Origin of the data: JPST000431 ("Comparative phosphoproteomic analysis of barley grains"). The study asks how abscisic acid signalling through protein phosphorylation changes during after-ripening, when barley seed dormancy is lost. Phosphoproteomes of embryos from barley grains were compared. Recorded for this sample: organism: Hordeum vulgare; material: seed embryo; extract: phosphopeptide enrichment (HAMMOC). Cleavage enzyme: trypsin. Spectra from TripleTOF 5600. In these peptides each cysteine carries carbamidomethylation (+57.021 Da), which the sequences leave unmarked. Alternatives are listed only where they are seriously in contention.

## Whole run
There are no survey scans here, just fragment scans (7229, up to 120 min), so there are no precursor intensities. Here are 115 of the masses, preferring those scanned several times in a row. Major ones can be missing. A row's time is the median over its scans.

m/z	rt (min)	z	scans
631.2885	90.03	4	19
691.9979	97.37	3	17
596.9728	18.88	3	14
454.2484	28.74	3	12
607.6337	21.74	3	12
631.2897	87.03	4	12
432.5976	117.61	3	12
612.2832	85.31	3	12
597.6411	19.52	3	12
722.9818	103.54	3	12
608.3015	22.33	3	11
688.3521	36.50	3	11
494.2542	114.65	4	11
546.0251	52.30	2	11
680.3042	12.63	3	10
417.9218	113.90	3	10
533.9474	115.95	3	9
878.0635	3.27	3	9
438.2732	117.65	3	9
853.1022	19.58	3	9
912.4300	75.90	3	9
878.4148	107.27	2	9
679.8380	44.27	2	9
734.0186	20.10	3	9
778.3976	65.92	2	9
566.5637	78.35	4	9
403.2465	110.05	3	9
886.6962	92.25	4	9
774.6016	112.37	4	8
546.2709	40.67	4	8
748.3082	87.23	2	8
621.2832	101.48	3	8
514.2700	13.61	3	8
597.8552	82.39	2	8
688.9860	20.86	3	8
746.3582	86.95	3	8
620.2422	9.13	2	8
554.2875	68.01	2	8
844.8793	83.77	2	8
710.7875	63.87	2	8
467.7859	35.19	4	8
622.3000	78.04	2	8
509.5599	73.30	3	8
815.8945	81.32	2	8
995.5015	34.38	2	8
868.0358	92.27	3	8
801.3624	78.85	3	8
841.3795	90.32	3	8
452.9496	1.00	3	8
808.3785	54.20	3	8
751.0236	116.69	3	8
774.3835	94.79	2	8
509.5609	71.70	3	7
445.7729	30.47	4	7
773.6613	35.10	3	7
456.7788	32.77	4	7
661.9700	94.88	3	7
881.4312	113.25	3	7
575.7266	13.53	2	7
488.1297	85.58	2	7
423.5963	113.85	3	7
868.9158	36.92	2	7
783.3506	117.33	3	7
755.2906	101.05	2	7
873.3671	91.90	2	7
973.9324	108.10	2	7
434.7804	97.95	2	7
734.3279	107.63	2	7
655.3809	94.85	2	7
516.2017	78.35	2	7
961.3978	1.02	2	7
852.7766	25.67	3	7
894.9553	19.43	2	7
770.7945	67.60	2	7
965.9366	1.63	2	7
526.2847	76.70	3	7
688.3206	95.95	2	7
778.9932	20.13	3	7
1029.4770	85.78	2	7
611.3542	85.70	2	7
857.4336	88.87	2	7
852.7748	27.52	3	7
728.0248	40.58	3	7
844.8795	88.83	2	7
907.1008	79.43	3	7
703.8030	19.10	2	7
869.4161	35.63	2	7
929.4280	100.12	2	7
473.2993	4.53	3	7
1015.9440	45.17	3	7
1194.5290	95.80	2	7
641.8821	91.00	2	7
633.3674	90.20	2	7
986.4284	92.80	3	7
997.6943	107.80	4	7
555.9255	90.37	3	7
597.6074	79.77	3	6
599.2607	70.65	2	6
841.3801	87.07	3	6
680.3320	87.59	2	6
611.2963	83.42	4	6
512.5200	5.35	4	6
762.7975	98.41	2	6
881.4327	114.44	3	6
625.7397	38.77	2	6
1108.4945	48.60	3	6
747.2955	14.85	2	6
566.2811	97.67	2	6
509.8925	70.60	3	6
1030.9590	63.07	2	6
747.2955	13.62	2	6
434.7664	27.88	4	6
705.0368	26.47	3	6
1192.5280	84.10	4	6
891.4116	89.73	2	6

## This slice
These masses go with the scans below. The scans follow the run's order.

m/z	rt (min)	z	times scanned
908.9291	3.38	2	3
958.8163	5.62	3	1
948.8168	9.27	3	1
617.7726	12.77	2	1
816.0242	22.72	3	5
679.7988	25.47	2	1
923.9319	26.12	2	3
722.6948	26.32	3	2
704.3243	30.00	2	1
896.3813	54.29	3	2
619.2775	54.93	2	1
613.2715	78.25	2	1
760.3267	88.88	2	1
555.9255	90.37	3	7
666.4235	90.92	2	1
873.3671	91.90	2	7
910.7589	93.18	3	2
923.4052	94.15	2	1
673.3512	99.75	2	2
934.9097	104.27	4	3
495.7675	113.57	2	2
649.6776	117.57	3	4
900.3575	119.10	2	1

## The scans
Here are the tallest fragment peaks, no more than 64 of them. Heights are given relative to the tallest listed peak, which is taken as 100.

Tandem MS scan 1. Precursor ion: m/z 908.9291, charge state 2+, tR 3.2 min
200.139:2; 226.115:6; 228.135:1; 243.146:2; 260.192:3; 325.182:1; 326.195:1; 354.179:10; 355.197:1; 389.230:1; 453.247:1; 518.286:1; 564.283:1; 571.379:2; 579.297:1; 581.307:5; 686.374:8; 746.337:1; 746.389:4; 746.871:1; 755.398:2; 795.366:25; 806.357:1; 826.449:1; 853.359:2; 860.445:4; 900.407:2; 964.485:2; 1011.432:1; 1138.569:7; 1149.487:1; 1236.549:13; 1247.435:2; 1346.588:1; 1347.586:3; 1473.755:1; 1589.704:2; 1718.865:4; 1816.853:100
Leading candidate: NLPQQPQSAS[Phospho]PAEELK (high)
Explained peaks:
- y2, 260.192
- y4, 518.286
- y6, 686.374
- y7, 853.359
- y9, 1011.432
- y11, 1236.549
- y14, 1589.704
- y14²⁺, 795.366
- b2, 228.135
- b3, 325.182
- b4, 453.247
- b5, 581.307
- b9, 964.485
- y7-H3PO4, 755.398
- y11-H3PO4, 1138.569
- y12-H2O, 1346.588
- y12-NH3, 1347.586
- y14-H3PO4²⁺, 746.389
- b5-NH3, 564.283
- a2, 200.139
- precursor-NH3²⁺, 900.407
- precursor, 1816.853
- int. PQQ, 354.179

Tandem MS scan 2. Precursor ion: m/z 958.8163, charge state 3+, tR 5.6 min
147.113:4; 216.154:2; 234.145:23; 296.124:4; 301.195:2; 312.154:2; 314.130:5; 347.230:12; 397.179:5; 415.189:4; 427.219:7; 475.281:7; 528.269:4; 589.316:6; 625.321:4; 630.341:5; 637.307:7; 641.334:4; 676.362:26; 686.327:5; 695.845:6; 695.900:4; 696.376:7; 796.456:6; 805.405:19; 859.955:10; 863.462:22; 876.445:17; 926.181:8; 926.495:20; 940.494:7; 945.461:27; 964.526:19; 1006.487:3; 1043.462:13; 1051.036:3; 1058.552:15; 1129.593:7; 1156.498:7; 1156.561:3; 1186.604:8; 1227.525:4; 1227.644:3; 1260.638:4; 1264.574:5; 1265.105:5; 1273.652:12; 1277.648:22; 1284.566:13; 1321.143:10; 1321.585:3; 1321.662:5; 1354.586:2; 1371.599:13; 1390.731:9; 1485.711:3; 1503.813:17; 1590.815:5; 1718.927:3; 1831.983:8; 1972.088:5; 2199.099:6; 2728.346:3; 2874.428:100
Leading candidate: VGGNATHLITPSEIISGALS[Phospho]AESNQISK (high)
Explained peaks:
- y1, 147.113
- y2, 234.145
- y3, 347.230
- y4, 475.281
- y6, 676.362
- y7, 805.405
- y8, 876.445
- y12, 1284.566
- y13, 1371.599
- y19²⁺, 1006.487
- b7, 637.307
- b9, 863.462
- b10, 964.526
- b13, 1277.648
- b14, 1390.731
- b15, 1503.813
- b18, 1718.927
- b18²⁺, 859.955
- b19, 1831.983
- b22, 2199.099
- b26²⁺, 1321.143
- b27, 2728.346
- y9-H3PO4, 945.461
- y10-H3PO4, 1058.552
- y11-H3PO4, 1129.593
- y12-H3PO4, 1186.604
- y13-H3PO4, 1273.652
- y13-NH3, 1354.586
- b13-NH3, 1260.638
- b21-H3PO4, 1972.088
- b22-H3PO4²⁺, 1051.036
- precursor, 2874.428
- int. PSEI, 427.219

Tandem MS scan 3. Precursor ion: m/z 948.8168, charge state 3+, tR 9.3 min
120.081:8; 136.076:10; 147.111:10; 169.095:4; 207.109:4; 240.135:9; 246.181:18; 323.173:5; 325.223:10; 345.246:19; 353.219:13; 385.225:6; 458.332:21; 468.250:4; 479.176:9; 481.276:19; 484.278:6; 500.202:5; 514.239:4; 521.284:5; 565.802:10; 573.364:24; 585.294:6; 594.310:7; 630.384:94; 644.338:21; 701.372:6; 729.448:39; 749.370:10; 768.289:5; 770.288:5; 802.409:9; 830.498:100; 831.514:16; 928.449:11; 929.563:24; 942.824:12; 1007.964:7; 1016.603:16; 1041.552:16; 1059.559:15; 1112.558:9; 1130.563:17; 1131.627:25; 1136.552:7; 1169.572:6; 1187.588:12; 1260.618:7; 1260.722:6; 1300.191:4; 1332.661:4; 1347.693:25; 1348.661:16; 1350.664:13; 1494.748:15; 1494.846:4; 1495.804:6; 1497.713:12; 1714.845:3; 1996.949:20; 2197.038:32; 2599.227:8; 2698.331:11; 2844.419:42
Leading candidate: PAAIQYGTGSIAGYFSEDSVTVGDLVVK (high)
Explained peaks:
- y1, 147.111
- y2, 246.181
- y3, 345.246
- y4, 458.332
- y5, 573.364
- y6, 630.384
- y7, 729.448
- y8, 830.498
- y9, 929.563
- y10, 1016.603
- y11, 1131.627
- y13, 1347.693
- y14, 1494.748
- y16, 1714.845
- b2, 169.095
- b3, 240.135
- b4, 353.219
- b5, 481.276
- b6, 644.338
- b7, 701.372
- b8, 802.409
- b11, 1059.559
- b12, 1130.563
- b13, 1187.588
- b14, 1350.664
- b15, 1497.713
- b26, 2599.227
- b27, 2698.331
- b10-H2O, 928.449
- b11-H2O, 1041.552
- b12-H2O, 1112.558
- b13-H2O, 1169.572
- b14-H2O, 1332.661
- b20-H2O, 1996.949
- b22-H2O, 2197.038
- a4, 325.223
- precursor-H2O³⁺, 942.824
- precursor, 2844.419
- int. FSED, 479.176
- immonium F, 120.081
- immonium Y, 136.076

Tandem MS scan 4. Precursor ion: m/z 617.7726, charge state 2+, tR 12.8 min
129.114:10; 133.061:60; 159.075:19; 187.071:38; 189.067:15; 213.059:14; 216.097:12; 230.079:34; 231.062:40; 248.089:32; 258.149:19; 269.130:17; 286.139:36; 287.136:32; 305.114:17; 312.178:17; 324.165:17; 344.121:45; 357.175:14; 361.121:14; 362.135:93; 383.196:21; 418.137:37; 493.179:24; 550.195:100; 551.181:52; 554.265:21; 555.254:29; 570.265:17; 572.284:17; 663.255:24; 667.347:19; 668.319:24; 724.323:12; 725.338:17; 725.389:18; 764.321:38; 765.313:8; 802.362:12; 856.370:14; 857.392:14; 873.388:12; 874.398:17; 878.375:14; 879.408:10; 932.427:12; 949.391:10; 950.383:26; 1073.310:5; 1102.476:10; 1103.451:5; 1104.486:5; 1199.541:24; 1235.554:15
Leading candidate: DAVANTLGMGGDN (high)
Explained peaks:
- y1, 133.061
- y2, 248.089
- y3, 305.114
- y4, 362.135
- y5, 493.179
- y6, 550.195
- y8, 764.321
- y9, 878.375
- y10, 949.391
- b2, 187.071
- b3, 286.139
- b4, 357.175
- b12, 1102.476
- y2-H2O, 230.079
- y2-NH3, 231.062
- y4-H2O, 344.121
- b6-H2O, 554.265
- b7-H2O, 667.347
- b7-NH3, 668.319
- b8-NH3, 725.338
- a2, 159.075
- a3, 258.149
- int. NT, 216.097
- int. ANT, 287.136
- int. MGGD, 361.121

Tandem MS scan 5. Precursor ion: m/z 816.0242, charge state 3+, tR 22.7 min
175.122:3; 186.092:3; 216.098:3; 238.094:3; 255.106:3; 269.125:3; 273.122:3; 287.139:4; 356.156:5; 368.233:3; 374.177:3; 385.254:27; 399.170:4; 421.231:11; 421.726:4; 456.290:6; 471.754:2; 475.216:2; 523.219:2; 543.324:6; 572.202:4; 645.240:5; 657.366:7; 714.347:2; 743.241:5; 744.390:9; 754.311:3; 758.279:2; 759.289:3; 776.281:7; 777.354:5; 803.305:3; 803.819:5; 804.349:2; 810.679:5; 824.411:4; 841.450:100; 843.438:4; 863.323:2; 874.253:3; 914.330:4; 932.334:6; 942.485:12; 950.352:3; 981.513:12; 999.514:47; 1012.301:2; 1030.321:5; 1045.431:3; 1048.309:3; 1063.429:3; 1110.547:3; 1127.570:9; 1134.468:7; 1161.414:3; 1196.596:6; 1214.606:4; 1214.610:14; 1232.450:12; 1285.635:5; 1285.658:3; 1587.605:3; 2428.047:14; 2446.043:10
Leading candidate: NASTSS[Phospho]DMSSLASQGTPSNSAPLR (low) or NASTS[Phospho]SDMSSLASQGTPSNSAPLR (very low) or NAST[Phospho]SSDMSSLASQGTPSNSAPLR (very low) or NAS[Phospho]TSSDMSSLASQGTPSNSAPLR (very low)
Too few site-determining ions to place the modification firmly.
Explained peaks (top candidate):
- y1, 175.122
- y3, 385.254
- y4, 456.290
- y5, 543.324
- y6, 657.366
- y7, 744.390
- y8, 841.450
- y8²⁺, 421.231
- y9, 942.485
- y9²⁺, 471.754
- y10, 999.514
- y11, 1127.570
- y12, 1214.610
- y13, 1285.658
- b3, 273.122
- b8, 874.253
- b10, 1048.309
- b11, 1161.414
- b12, 1232.450
- y3-NH3, 368.233
- y8-NH3, 824.411
- y10-H2O, 981.513
- y11-NH3, 1110.547
- y12-H2O, 1196.596
- b3-H2O, 255.106
- b4-H2O, 356.156
- b7-H3PO4, 645.240
- b8-H3PO4, 776.281
- b9-H3PO4, 863.323
- b10-H3PO4, 950.352
- b10-H2O, 1030.321
- b11-H3PO4, 1063.429
- b12-H3PO4, 1134.468
- b16-H2O, 1587.605
- precursor, 2446.043
- int. SQ, 216.098

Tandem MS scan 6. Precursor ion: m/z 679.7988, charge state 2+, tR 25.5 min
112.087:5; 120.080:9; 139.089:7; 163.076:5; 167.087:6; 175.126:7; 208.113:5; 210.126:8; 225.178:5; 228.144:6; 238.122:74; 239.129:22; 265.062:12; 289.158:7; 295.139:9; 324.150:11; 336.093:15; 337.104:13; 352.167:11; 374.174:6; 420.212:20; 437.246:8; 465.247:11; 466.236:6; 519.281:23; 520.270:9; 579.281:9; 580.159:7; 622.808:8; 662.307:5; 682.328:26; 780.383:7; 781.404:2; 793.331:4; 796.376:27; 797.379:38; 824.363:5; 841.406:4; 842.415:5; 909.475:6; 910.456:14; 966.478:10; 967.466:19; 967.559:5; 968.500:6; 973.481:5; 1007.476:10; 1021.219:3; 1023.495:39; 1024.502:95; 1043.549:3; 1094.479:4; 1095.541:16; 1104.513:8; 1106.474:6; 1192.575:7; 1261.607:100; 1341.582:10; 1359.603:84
Leading candidate: S[Phospho]PAGGINYVMNR (high)
Explained peaks:
- y2, 289.158
- y4, 519.281
- y5, 682.328
- y6, 796.376
- y7, 909.475
- y8, 966.478
- y9, 1023.495
- b2, 265.062
- b3, 336.093
- b3-H3PO4, 238.122
- b4-H3PO4, 295.139
- b5-H3PO4, 352.167
- b6-H3PO4, 465.247
- b7-H3PO4, 579.281
- b9-H3PO4, 841.406
- immonium R-NH3, 112.087

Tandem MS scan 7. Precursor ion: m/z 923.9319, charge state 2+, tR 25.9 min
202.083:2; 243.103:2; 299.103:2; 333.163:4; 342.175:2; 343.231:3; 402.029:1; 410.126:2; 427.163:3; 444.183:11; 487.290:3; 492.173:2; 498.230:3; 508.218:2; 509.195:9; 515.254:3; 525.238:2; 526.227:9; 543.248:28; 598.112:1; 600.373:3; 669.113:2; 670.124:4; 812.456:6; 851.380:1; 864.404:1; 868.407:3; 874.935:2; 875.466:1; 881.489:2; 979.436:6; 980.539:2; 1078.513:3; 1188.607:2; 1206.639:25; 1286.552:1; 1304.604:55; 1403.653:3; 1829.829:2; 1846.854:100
Leading candidate: SNNQVPEVS[Phospho]PDLGSPVK (high)
Explained peaks:
- y3, 343.231
- y5, 487.290
- y6, 600.373
- y8, 812.456
- y9, 979.436
- y10, 1078.513
- y12, 1304.604
- b2, 202.083
- b4, 444.183
- b5, 543.248
- b8, 868.407
- y9-H3PO4, 881.489
- y10-H3PO4, 980.539
- y12-H3PO4, 1206.639
- b3-NH3, 299.103
- b4-NH3, 427.163
- b5-H2O, 525.238
- b5-NH3, 526.227
- b8-NH3, 851.380
- a5, 515.254
- precursor-H3PO4²⁺, 874.935
- precursor, 1846.854
- int. NQV, 342.175

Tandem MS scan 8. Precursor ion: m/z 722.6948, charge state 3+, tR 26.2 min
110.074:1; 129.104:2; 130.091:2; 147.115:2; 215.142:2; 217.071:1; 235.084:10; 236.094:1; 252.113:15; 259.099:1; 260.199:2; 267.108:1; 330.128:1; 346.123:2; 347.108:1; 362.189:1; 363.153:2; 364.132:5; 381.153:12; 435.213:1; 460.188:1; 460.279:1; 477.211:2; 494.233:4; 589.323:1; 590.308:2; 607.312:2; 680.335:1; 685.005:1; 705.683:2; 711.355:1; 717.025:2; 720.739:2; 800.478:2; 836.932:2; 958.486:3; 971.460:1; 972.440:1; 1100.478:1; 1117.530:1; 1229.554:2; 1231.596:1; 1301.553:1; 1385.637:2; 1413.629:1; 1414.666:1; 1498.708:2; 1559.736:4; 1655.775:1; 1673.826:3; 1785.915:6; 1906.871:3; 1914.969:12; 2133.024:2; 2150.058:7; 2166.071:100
Leading candidate: NHEILAEEIQERDEEALK (high)
Explained peaks:
- y1, 147.115
- y2, 260.199
- y4, 460.279
- y5, 589.323
- y9, 1117.530
- y11²⁺, 680.335
- y13, 1559.736
- y14²⁺, 836.932
- y15, 1785.915
- y16, 1914.969
- b2, 252.113
- b3, 381.153
- b4, 494.233
- b5, 607.312
- b16, 1906.871
- y1-H2O, 129.104
- y8-H2O, 971.460
- b2-NH3, 235.084
- b3-NH3, 364.132
- b4-NH3, 477.211
- precursor-NH3³⁺, 717.025
- precursor, 2166.071
- int. AEE, 330.128
- immonium H, 110.074

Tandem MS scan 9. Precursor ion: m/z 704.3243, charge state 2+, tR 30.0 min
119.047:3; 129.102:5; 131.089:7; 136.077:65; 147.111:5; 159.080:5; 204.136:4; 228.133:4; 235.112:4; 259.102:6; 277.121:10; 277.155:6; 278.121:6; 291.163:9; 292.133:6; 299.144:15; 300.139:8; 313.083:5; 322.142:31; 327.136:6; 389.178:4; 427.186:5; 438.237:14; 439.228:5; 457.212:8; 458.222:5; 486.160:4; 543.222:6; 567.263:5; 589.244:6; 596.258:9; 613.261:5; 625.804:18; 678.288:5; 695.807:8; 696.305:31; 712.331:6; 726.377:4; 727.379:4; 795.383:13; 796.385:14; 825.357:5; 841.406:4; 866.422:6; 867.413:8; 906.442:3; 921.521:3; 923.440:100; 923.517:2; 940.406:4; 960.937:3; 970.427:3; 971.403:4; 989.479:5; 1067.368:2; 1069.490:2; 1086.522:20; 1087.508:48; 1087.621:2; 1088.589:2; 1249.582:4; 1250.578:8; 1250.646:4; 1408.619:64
Leading candidate: SAYYGAVEEFSGK (high)
Explained peaks:
- y1, 147.111
- y2, 204.136
- y3, 291.163
- y4, 438.237
- y7, 795.383
- y8, 866.422
- y9, 923.440
- y10, 1086.522
- y11, 1249.582
- b3, 322.142
- b6, 613.261
- b7, 712.331
- b9, 970.427
- y1-H2O, 129.102
- y10-NH3, 1069.490
- precursor-NH3²⁺, 695.807
- int. GAV, 228.133
- int. EF, 277.121
- int. YY, 327.136
- immonium Y, 136.077

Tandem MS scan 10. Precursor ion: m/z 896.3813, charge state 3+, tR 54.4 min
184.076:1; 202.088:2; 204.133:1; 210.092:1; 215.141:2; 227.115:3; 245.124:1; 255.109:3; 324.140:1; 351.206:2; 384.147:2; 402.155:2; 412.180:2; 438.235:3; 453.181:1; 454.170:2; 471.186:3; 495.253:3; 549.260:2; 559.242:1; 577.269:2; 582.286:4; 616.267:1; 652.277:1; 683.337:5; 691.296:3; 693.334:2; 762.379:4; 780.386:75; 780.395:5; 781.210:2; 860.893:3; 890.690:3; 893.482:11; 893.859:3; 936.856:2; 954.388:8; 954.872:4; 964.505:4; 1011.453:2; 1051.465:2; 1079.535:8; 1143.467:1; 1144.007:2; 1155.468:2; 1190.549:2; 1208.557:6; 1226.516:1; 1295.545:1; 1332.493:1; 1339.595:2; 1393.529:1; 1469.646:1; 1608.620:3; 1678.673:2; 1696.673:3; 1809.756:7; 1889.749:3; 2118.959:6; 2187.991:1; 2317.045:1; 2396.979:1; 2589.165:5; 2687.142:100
Leading candidate: GGSAES[Phospho]PDSVHNNFEDALPTSGSFGK (fairly high)
Explained peaks:
- y2, 204.133
- y3, 351.206
- y4, 438.235
- y5, 495.253
- y6, 582.286
- y7, 683.337
- y8, 780.386
- y9, 893.482
- y10, 964.505
- y11, 1079.535
- y12, 1208.557
- y16²⁺, 860.893
- y19²⁺, 1011.453
- y20, 2118.959
- y21²⁺, 1143.467
- b5, 402.155
- b13, 1332.493
- b15, 1608.620
- b18²⁺, 954.388
- y8-H2O, 762.379
- y12-H2O, 1190.549
- y20-NH3²⁺, 1051.465
- y21-H3PO4, 2187.991
- y22-H3PO4, 2317.045
- y22-H2O, 2396.979
- b4-H2O, 255.109
- b5-H2O, 384.147
- b6-H3PO4, 471.186
- b14-H3PO4²⁺, 691.296
- b17-H3PO4, 1696.673
- b18-H3PO4, 1809.756
- b18-H2O, 1889.749
- precursor-NH3³⁺, 890.690

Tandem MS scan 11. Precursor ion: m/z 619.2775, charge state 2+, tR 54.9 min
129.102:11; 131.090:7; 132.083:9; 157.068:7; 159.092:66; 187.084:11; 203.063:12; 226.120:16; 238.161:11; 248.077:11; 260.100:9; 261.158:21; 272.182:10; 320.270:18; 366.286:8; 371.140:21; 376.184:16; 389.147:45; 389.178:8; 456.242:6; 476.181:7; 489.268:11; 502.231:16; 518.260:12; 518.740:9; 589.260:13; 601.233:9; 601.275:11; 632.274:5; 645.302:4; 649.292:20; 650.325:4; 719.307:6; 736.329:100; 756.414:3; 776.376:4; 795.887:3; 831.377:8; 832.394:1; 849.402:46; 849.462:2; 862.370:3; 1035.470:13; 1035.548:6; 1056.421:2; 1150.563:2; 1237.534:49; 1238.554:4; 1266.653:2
Leading candidate: SDWLSCLDNK (high)
Explained peaks:
- y2, 261.158
- y3, 376.184
- y4, 489.268
- y5, 649.292
- y6, 736.329
- y7, 849.402
- y8²⁺, 518.260
- b2, 203.063
- b3, 389.147
- b4, 502.231
- b5, 589.260
- b7, 862.370
- y1-H2O, 129.102
- y5-NH3, 632.274
- y6-NH3, 719.307
- y7-NH3, 832.394
- b3-H2O, 371.140
- int. SCLD, 476.181
- immonium W, 159.092

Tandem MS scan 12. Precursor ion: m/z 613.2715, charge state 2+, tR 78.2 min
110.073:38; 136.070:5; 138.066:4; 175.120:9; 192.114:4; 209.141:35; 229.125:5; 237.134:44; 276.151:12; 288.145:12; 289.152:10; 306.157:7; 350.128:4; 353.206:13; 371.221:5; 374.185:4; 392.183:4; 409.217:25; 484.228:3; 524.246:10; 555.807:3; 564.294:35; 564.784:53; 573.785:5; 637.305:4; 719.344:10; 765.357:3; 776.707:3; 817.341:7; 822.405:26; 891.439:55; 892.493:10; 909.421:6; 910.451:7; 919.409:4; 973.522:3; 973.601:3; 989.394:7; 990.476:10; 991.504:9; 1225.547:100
Leading candidate: HVS[Phospho]GQLDYAR (high)
Explained peaks:
- y1, 175.120
- y3, 409.217
- y4, 524.246
- y7, 822.405
- y8, 989.394
- b2, 237.134
- y8-H3PO4, 891.439
- b3-H3PO4, 306.157
- b7-H3PO4, 719.344
- a2, 209.141
- int. LDY, 392.183
- immonium H, 110.073

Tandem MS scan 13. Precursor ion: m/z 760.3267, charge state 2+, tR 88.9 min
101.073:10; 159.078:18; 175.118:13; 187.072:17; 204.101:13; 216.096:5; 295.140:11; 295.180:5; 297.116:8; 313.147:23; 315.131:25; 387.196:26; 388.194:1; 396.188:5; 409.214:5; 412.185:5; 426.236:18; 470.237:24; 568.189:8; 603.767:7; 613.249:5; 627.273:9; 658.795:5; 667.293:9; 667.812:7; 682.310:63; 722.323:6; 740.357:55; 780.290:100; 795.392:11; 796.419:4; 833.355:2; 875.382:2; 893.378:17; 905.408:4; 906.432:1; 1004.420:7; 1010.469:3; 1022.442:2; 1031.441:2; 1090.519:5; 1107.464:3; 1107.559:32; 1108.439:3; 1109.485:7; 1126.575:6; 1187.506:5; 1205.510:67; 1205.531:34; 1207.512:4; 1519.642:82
Leading candidate: DAQPSQIPDT[Phospho]PDR (high)
Explained peaks:
- y1, 175.118
- y3, 387.196
- y6, 780.290
- y7, 893.378
- y10, 1205.510
- y11²⁺, 667.293
- b2, 187.072
- b3, 315.131
- b4, 412.185
- b6, 627.273
- b7, 740.357
- y4-H3PO4, 470.237
- y6-H3PO4, 682.310
- y7-H3PO4, 795.392
- y7-H2O, 875.382
- y8-NH3, 1004.420
- y10-H3PO4, 1107.559
- y10-H2O, 1187.506
- b3-H2O, 297.116
- a2, 159.078
- precursor, 1519.642
- int. SQ, 216.096
- int. PSQI, 426.236

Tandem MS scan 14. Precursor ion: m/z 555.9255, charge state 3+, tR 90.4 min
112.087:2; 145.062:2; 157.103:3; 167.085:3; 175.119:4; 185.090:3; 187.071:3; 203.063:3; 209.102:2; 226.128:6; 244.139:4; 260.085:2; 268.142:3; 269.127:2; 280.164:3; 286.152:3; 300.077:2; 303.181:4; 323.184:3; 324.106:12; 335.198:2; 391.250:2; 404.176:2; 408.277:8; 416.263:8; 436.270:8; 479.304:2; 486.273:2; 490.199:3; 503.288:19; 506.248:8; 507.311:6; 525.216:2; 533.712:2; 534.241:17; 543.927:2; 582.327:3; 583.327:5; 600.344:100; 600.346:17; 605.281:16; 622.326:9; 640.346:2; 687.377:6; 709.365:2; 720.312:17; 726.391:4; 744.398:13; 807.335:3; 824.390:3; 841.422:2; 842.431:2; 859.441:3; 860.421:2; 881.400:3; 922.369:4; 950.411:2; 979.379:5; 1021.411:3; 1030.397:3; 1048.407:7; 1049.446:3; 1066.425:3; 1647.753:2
Leading candidate: RS[Phospho]PLADSDGSPSLQR (high)
Explained peaks:
- y1, 175.119
- y2, 303.181
- y3, 416.263
- y4, 503.288
- y5, 600.346
- y6, 687.377
- y7, 744.398
- y8, 859.441
- b2, 324.106
- b4, 534.241
- b5, 605.281
- b6, 720.312
- b7, 807.335
- b7²⁺, 404.176
- b8, 922.369
- b9, 979.379
- b9²⁺, 490.199
- b10, 1066.425
- b10²⁺, 533.712
- y2-NH3, 286.152
- y4-NH3, 486.273
- y5-H2O, 582.327
- y5-NH3, 583.327
- y7-H2O, 726.391
- y8-H2O, 841.422
- b2-H3PO4, 226.128
- b3-H3PO4, 323.184
- b4-H3PO4, 436.270
- b5-H3PO4, 507.311
- b6-H3PO4, 622.326
- b7-H3PO4, 709.365
- b8-H3PO4, 824.390
- b9-H3PO4, 881.400
- b10-H2O, 1048.407
- a4, 506.248
- int. GS, 145.062
- int. SP, 185.090
- int. AD, 187.071
- int. SDG, 260.085
- immonium R-NH3, 112.087

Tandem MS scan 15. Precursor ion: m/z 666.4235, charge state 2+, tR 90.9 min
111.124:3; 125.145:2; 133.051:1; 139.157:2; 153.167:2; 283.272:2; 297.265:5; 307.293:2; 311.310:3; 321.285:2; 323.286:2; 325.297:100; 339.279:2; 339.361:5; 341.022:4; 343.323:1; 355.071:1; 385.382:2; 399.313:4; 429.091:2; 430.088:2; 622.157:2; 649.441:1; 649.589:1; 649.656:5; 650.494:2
Leading candidate: not identified

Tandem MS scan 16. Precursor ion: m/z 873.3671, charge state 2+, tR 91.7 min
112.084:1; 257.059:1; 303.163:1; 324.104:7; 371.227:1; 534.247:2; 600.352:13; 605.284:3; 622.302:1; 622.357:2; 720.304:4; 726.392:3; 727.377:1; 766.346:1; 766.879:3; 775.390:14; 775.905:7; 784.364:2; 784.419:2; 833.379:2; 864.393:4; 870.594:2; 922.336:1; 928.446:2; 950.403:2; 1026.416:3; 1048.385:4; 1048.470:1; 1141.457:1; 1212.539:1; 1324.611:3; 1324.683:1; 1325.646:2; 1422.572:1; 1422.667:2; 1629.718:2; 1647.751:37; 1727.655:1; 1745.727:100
Relative to scan 14, the neutral mass is about 79.96 Da heavier. The peaks in common include scan 14's b2, b4, b5, b6 and y5.
Leading candidate: RS[Phospho]PLADSDGS[Phospho]PSLQR (medium) or RS[Phospho]PLADS[Phospho]DGSPSLQR (very low)
Too few site-determining ions to place the modification firmly.
Explained peaks (top candidate):
- y5, 600.352
- y9, 1026.416
- y10, 1141.457
- b2, 324.104
- b4, 534.247
- b5, 605.284
- b6, 720.304
- y7-H3PO4, 726.392
- y9-H3PO4, 928.446
- precursor, 1745.727

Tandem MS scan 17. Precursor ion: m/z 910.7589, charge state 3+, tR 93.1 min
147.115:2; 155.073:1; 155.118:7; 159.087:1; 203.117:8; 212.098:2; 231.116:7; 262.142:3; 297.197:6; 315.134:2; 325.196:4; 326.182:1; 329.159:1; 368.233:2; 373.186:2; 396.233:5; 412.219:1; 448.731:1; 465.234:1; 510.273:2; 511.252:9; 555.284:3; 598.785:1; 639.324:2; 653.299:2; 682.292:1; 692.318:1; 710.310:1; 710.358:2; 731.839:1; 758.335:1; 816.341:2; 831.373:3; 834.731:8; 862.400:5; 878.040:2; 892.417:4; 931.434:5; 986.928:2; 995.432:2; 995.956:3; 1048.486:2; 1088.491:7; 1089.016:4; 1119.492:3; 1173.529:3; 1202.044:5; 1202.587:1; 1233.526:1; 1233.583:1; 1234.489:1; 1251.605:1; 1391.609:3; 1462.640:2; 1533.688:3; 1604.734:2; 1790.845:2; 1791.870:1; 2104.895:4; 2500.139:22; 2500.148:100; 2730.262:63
Leading candidate: VMPGGLADQAWAAASANAWAERDEDK (high)
Explained peaks:
- y1, 147.115
- y2, 262.142
- y7, 862.400
- y8, 1048.486
- y9, 1119.492
- y10, 1233.526
- y12, 1391.609
- y13, 1462.640
- y13²⁺, 731.839
- y14, 1533.688
- y15, 1604.734
- y17²⁺, 931.434
- y19, 2104.895
- y20²⁺, 1088.491
- y22²⁺, 1173.529
- y23²⁺, 1202.044
- y24, 2500.148
- b2, 231.116
- y14-H2O²⁺, 758.335
- y18-NH3²⁺, 986.928
- b13-NH3, 1251.605
- a2, 203.117
- precursor, 2730.262
- int. AWA, 329.159
- int. PGGLAD, 511.252

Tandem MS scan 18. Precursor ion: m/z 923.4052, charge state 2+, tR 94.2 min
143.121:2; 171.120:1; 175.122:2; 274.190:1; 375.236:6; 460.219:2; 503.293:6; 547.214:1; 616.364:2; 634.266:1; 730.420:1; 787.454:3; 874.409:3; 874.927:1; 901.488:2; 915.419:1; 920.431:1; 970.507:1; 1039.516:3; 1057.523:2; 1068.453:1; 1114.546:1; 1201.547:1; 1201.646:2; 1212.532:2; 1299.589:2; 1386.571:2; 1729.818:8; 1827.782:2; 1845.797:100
Leading candidate: GLSDSSSGSS[Phospho]NGNLQTVR (medium) or GLSDSSSGS[Phospho]SNGNLQTVR (very low)
Too few site-determining ions to place the modification firmly.
Explained peaks (top candidate):
- y1, 175.122
- y2, 274.190
- y3, 375.236
- y4, 503.293
- y6, 730.420
- y7, 787.454
- y8, 901.488
- y11, 1212.532
- y12, 1299.589
- b7, 634.266
- y9-H3PO4, 970.507
- y10-H3PO4, 1057.523
- y11-H3PO4, 1114.546
- a2, 143.121
- precursor-H3PO4²⁺, 874.409
- precursor, 1845.797

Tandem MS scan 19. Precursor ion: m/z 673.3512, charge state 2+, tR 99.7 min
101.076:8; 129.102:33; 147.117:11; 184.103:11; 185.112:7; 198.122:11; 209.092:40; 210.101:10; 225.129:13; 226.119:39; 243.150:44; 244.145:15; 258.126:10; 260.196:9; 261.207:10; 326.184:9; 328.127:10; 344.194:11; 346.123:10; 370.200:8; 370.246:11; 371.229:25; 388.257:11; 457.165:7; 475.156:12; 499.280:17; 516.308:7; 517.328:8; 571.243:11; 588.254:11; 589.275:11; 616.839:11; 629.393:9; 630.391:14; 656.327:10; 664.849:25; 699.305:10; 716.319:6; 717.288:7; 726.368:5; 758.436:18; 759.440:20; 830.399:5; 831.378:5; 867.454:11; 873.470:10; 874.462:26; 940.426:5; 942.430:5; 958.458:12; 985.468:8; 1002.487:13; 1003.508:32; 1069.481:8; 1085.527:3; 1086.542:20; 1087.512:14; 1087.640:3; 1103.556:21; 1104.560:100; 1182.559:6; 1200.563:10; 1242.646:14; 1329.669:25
Leading candidate: NKTEDELQQLK (high)
Explained peaks:
- y2, 260.196
- y3, 388.257
- y4, 516.308
- y5, 629.393
- y6, 758.436
- y7, 873.470
- y9, 1103.556
- b2, 243.150
- b3, 344.194
- b5, 588.254
- b7, 830.399
- b8, 958.458
- y1-H2O, 129.102
- y3-H2O, 370.246
- y3-NH3, 371.229
- y4-NH3, 499.280
- y8-NH3, 985.468
- y9-H2O, 1085.527
- y9-NH3, 1086.542
- b2-NH3, 226.119
- b3-H2O, 326.184
- b5-NH3, 571.243
- b6-H2O, 699.305
- b8-H2O, 940.426
- b9-NH3, 1069.481
- b10-NH3, 1182.559
- precursor-NH3²⁺, 664.849
- int. TED, 346.123

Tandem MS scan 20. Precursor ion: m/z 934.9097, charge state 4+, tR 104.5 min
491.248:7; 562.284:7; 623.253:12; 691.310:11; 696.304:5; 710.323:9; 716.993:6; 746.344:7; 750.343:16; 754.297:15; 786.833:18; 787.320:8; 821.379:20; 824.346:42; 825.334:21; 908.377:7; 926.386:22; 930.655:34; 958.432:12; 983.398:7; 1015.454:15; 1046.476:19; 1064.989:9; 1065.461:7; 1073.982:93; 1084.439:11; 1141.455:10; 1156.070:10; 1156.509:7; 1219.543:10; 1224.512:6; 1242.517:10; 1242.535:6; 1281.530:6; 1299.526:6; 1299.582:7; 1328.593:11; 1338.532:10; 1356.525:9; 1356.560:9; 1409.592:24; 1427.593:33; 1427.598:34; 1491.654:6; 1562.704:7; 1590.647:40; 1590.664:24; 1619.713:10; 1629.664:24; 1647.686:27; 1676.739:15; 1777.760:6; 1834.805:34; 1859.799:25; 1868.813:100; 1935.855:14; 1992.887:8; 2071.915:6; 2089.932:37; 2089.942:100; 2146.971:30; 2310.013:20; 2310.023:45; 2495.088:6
Leading candidate: DNQQHMATGTGTGGAYGPGTGTGGAYGQQGHAGMAGTGEK (high)
Explained peaks:
- y5, 491.248
- y6, 562.284
- y8, 750.343
- y9, 821.379
- y10, 958.432
- y11, 1015.454
- y14, 1328.593
- y15, 1491.654
- y15²⁺, 746.344
- y16, 1562.704
- y17, 1619.713
- y18, 1676.739
- y19, 1777.760
- y20, 1834.805
- y21, 1935.855
- y22, 1992.887
- y23, 2089.932
- y24, 2146.971
- y24²⁺, 1073.982
- y25, 2310.023
- y27²⁺, 1219.543
- y28, 2495.088
- b5, 623.253
- b6, 754.297
- b7, 825.334
- b8, 926.386
- b9, 983.398
- b10, 1084.439
- b11, 1141.455
- b12, 1242.517
- b13, 1299.526
- b14, 1356.560
- b15, 1427.598
- b16, 1590.664
- b17, 1647.686
- b17²⁺, 824.346
- y23-H2O, 2071.915
- y24-H2O²⁺, 1064.989
- y24-NH3²⁺, 1065.461
- b8-H2O, 908.377
- b12-H2O, 1224.512
- b13-H2O, 1281.530
- b14-H2O, 1338.532
- b15-H2O, 1409.592
- b16-H2O²⁺, 786.833
- b16-NH3²⁺, 787.320
- b17-H2O, 1629.664
- precursor-NH3⁴⁺, 930.655
- precursor²⁺, 1868.813

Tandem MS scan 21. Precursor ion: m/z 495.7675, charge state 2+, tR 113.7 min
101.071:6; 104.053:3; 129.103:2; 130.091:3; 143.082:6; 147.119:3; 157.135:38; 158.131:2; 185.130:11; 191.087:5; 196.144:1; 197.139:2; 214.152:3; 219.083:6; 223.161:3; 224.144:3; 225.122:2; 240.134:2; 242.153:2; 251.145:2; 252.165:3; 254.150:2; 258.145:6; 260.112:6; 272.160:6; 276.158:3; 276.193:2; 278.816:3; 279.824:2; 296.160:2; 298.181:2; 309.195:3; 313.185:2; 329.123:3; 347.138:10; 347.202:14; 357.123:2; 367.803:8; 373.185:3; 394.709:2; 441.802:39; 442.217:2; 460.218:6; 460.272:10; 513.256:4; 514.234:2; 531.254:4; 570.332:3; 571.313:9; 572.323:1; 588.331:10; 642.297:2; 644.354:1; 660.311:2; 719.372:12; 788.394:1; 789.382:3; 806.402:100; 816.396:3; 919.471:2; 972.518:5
Leading candidate: ALSMQLAEK (high)
Explained peaks:
- y2, 276.158
- y4, 460.272
- y5, 588.331
- y6, 719.372
- y7, 806.402
- b2, 185.130
- b3, 272.160
- b5, 531.254
- b6, 644.354
- y1-H2O, 129.103
- y2-H2O, 258.145
- y5-H2O, 570.332
- y5-NH3, 571.313
- y7-H2O, 788.394
- y7-NH3, 789.382
- y7-H2O²⁺, 394.709
- b3-H2O, 254.150
- b5-H2O, 513.256
- b5-NH3, 514.234
- a2, 157.135
- int. QLA, 313.185
- int. SMQ, 347.138
- int. LSMQ, 460.218
- immonium Q, 101.071
- immonium M, 104.053

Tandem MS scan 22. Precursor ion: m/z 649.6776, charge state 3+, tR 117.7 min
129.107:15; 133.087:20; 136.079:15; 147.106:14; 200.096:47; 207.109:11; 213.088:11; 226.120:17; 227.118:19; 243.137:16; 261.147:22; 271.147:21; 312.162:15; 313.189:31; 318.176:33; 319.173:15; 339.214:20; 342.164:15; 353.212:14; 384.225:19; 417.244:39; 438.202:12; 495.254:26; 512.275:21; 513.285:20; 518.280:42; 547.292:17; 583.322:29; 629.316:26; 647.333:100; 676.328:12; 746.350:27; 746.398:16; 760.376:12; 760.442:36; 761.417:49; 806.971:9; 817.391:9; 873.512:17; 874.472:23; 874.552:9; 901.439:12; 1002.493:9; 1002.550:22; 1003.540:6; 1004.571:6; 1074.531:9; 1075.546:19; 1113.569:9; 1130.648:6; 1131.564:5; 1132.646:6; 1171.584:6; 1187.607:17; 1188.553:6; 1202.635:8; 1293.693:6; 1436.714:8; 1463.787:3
Leading candidate: AQLAQAYAQELLETVGNK (high)
Explained peaks:
- y3, 318.176
- y4, 417.244
- y6, 647.333
- y8, 873.512
- y9, 1002.550
- y16²⁺, 874.472
- b3, 313.189
- b4, 384.225
- b5, 512.275
- b6, 583.322
- b7, 746.398
- b10, 1074.531
- b11, 1187.607
- y6-H2O, 629.316
- y10-NH3, 1113.569
- b5-NH3, 495.254

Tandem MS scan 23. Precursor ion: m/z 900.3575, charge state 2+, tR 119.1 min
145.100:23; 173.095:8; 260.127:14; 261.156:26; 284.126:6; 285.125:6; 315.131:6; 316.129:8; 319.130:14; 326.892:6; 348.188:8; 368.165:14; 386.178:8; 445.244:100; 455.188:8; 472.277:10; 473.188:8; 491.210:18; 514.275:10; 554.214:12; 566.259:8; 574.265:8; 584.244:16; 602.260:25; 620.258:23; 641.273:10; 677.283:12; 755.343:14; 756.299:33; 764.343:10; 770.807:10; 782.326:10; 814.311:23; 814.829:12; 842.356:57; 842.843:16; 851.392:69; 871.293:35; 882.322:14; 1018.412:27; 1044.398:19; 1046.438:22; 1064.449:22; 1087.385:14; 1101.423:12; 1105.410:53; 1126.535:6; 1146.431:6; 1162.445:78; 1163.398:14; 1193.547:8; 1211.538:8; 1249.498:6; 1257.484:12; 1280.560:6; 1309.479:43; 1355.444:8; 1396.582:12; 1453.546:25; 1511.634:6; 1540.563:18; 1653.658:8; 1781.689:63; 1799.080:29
Leading candidate: TASSGSFGSFDGSS[Phospho]PSNK (fairly high) or TASSGSFGSFDGS[Phospho]SPSNK (very low)
Too few site-determining ions to place the modification firmly.
Explained peaks (top candidate):
- y2, 261.156
- y3, 348.188
- y4, 445.244
- y7, 756.299
- y10, 1105.410
- y11, 1162.445
- y14, 1453.546
- y15²⁺, 770.807
- y16²⁺, 814.311
- b2, 173.095
- b3, 260.127
- b6, 491.210
- b9, 782.326
- y11-H3PO4, 1064.449
- y12-H3PO4, 1211.538
- b7-H2O, 620.258
- b8-H2O, 677.283
- b14-H3PO4, 1257.484

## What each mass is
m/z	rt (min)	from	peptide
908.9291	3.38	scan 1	NLPQQPQSAS[Phospho]PAEELK
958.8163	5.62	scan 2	VGGNATHLITPSEIISGALS[Phospho]AESNQISK
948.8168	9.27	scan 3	PAAIQYGTGSIAGYFSEDSVTVGDLVVK
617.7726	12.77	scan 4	DAVANTLGMGGDN
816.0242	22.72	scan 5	NASTSS[Phospho]DMSSLASQGTPSNSAPLR (site uncertain)
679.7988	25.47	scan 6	S[Phospho]PAGGINYVMNR
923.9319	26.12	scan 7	SNNQVPEVS[Phospho]PDLGSPVK
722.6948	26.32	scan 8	NHEILAEEIQERDEEALK
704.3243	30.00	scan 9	SAYYGAVEEFSGK
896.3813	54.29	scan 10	GGSAES[Phospho]PDSVHNNFEDALPTSGSFGK
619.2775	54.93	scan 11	SDWLSCLDNK
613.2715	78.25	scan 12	HVS[Phospho]GQLDYAR
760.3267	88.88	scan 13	DAQPSQIPDT[Phospho]PDR
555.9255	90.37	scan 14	RS[Phospho]PLADSDGSPSLQR
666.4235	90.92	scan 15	unknown
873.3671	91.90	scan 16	RS[Phospho]PLADSDGS[Phospho]PSLQR (site uncertain)
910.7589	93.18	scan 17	VMPGGLADQAWAAASANAWAERDEDK
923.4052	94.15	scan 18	GLSDSSSGSS[Phospho]NGNLQTVR (site uncertain)
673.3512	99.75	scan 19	NKTEDELQQLK
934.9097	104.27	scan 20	DNQQHMATGTGTGGAYGPGTGTGGAYGQQGHAGMAGTGEK
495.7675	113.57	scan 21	ALSMQLAEK
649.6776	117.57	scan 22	AQLAQAYAQELLETVGNK
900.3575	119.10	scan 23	TASSGSFGSFDGSS[Phospho]PSNK (site uncertain)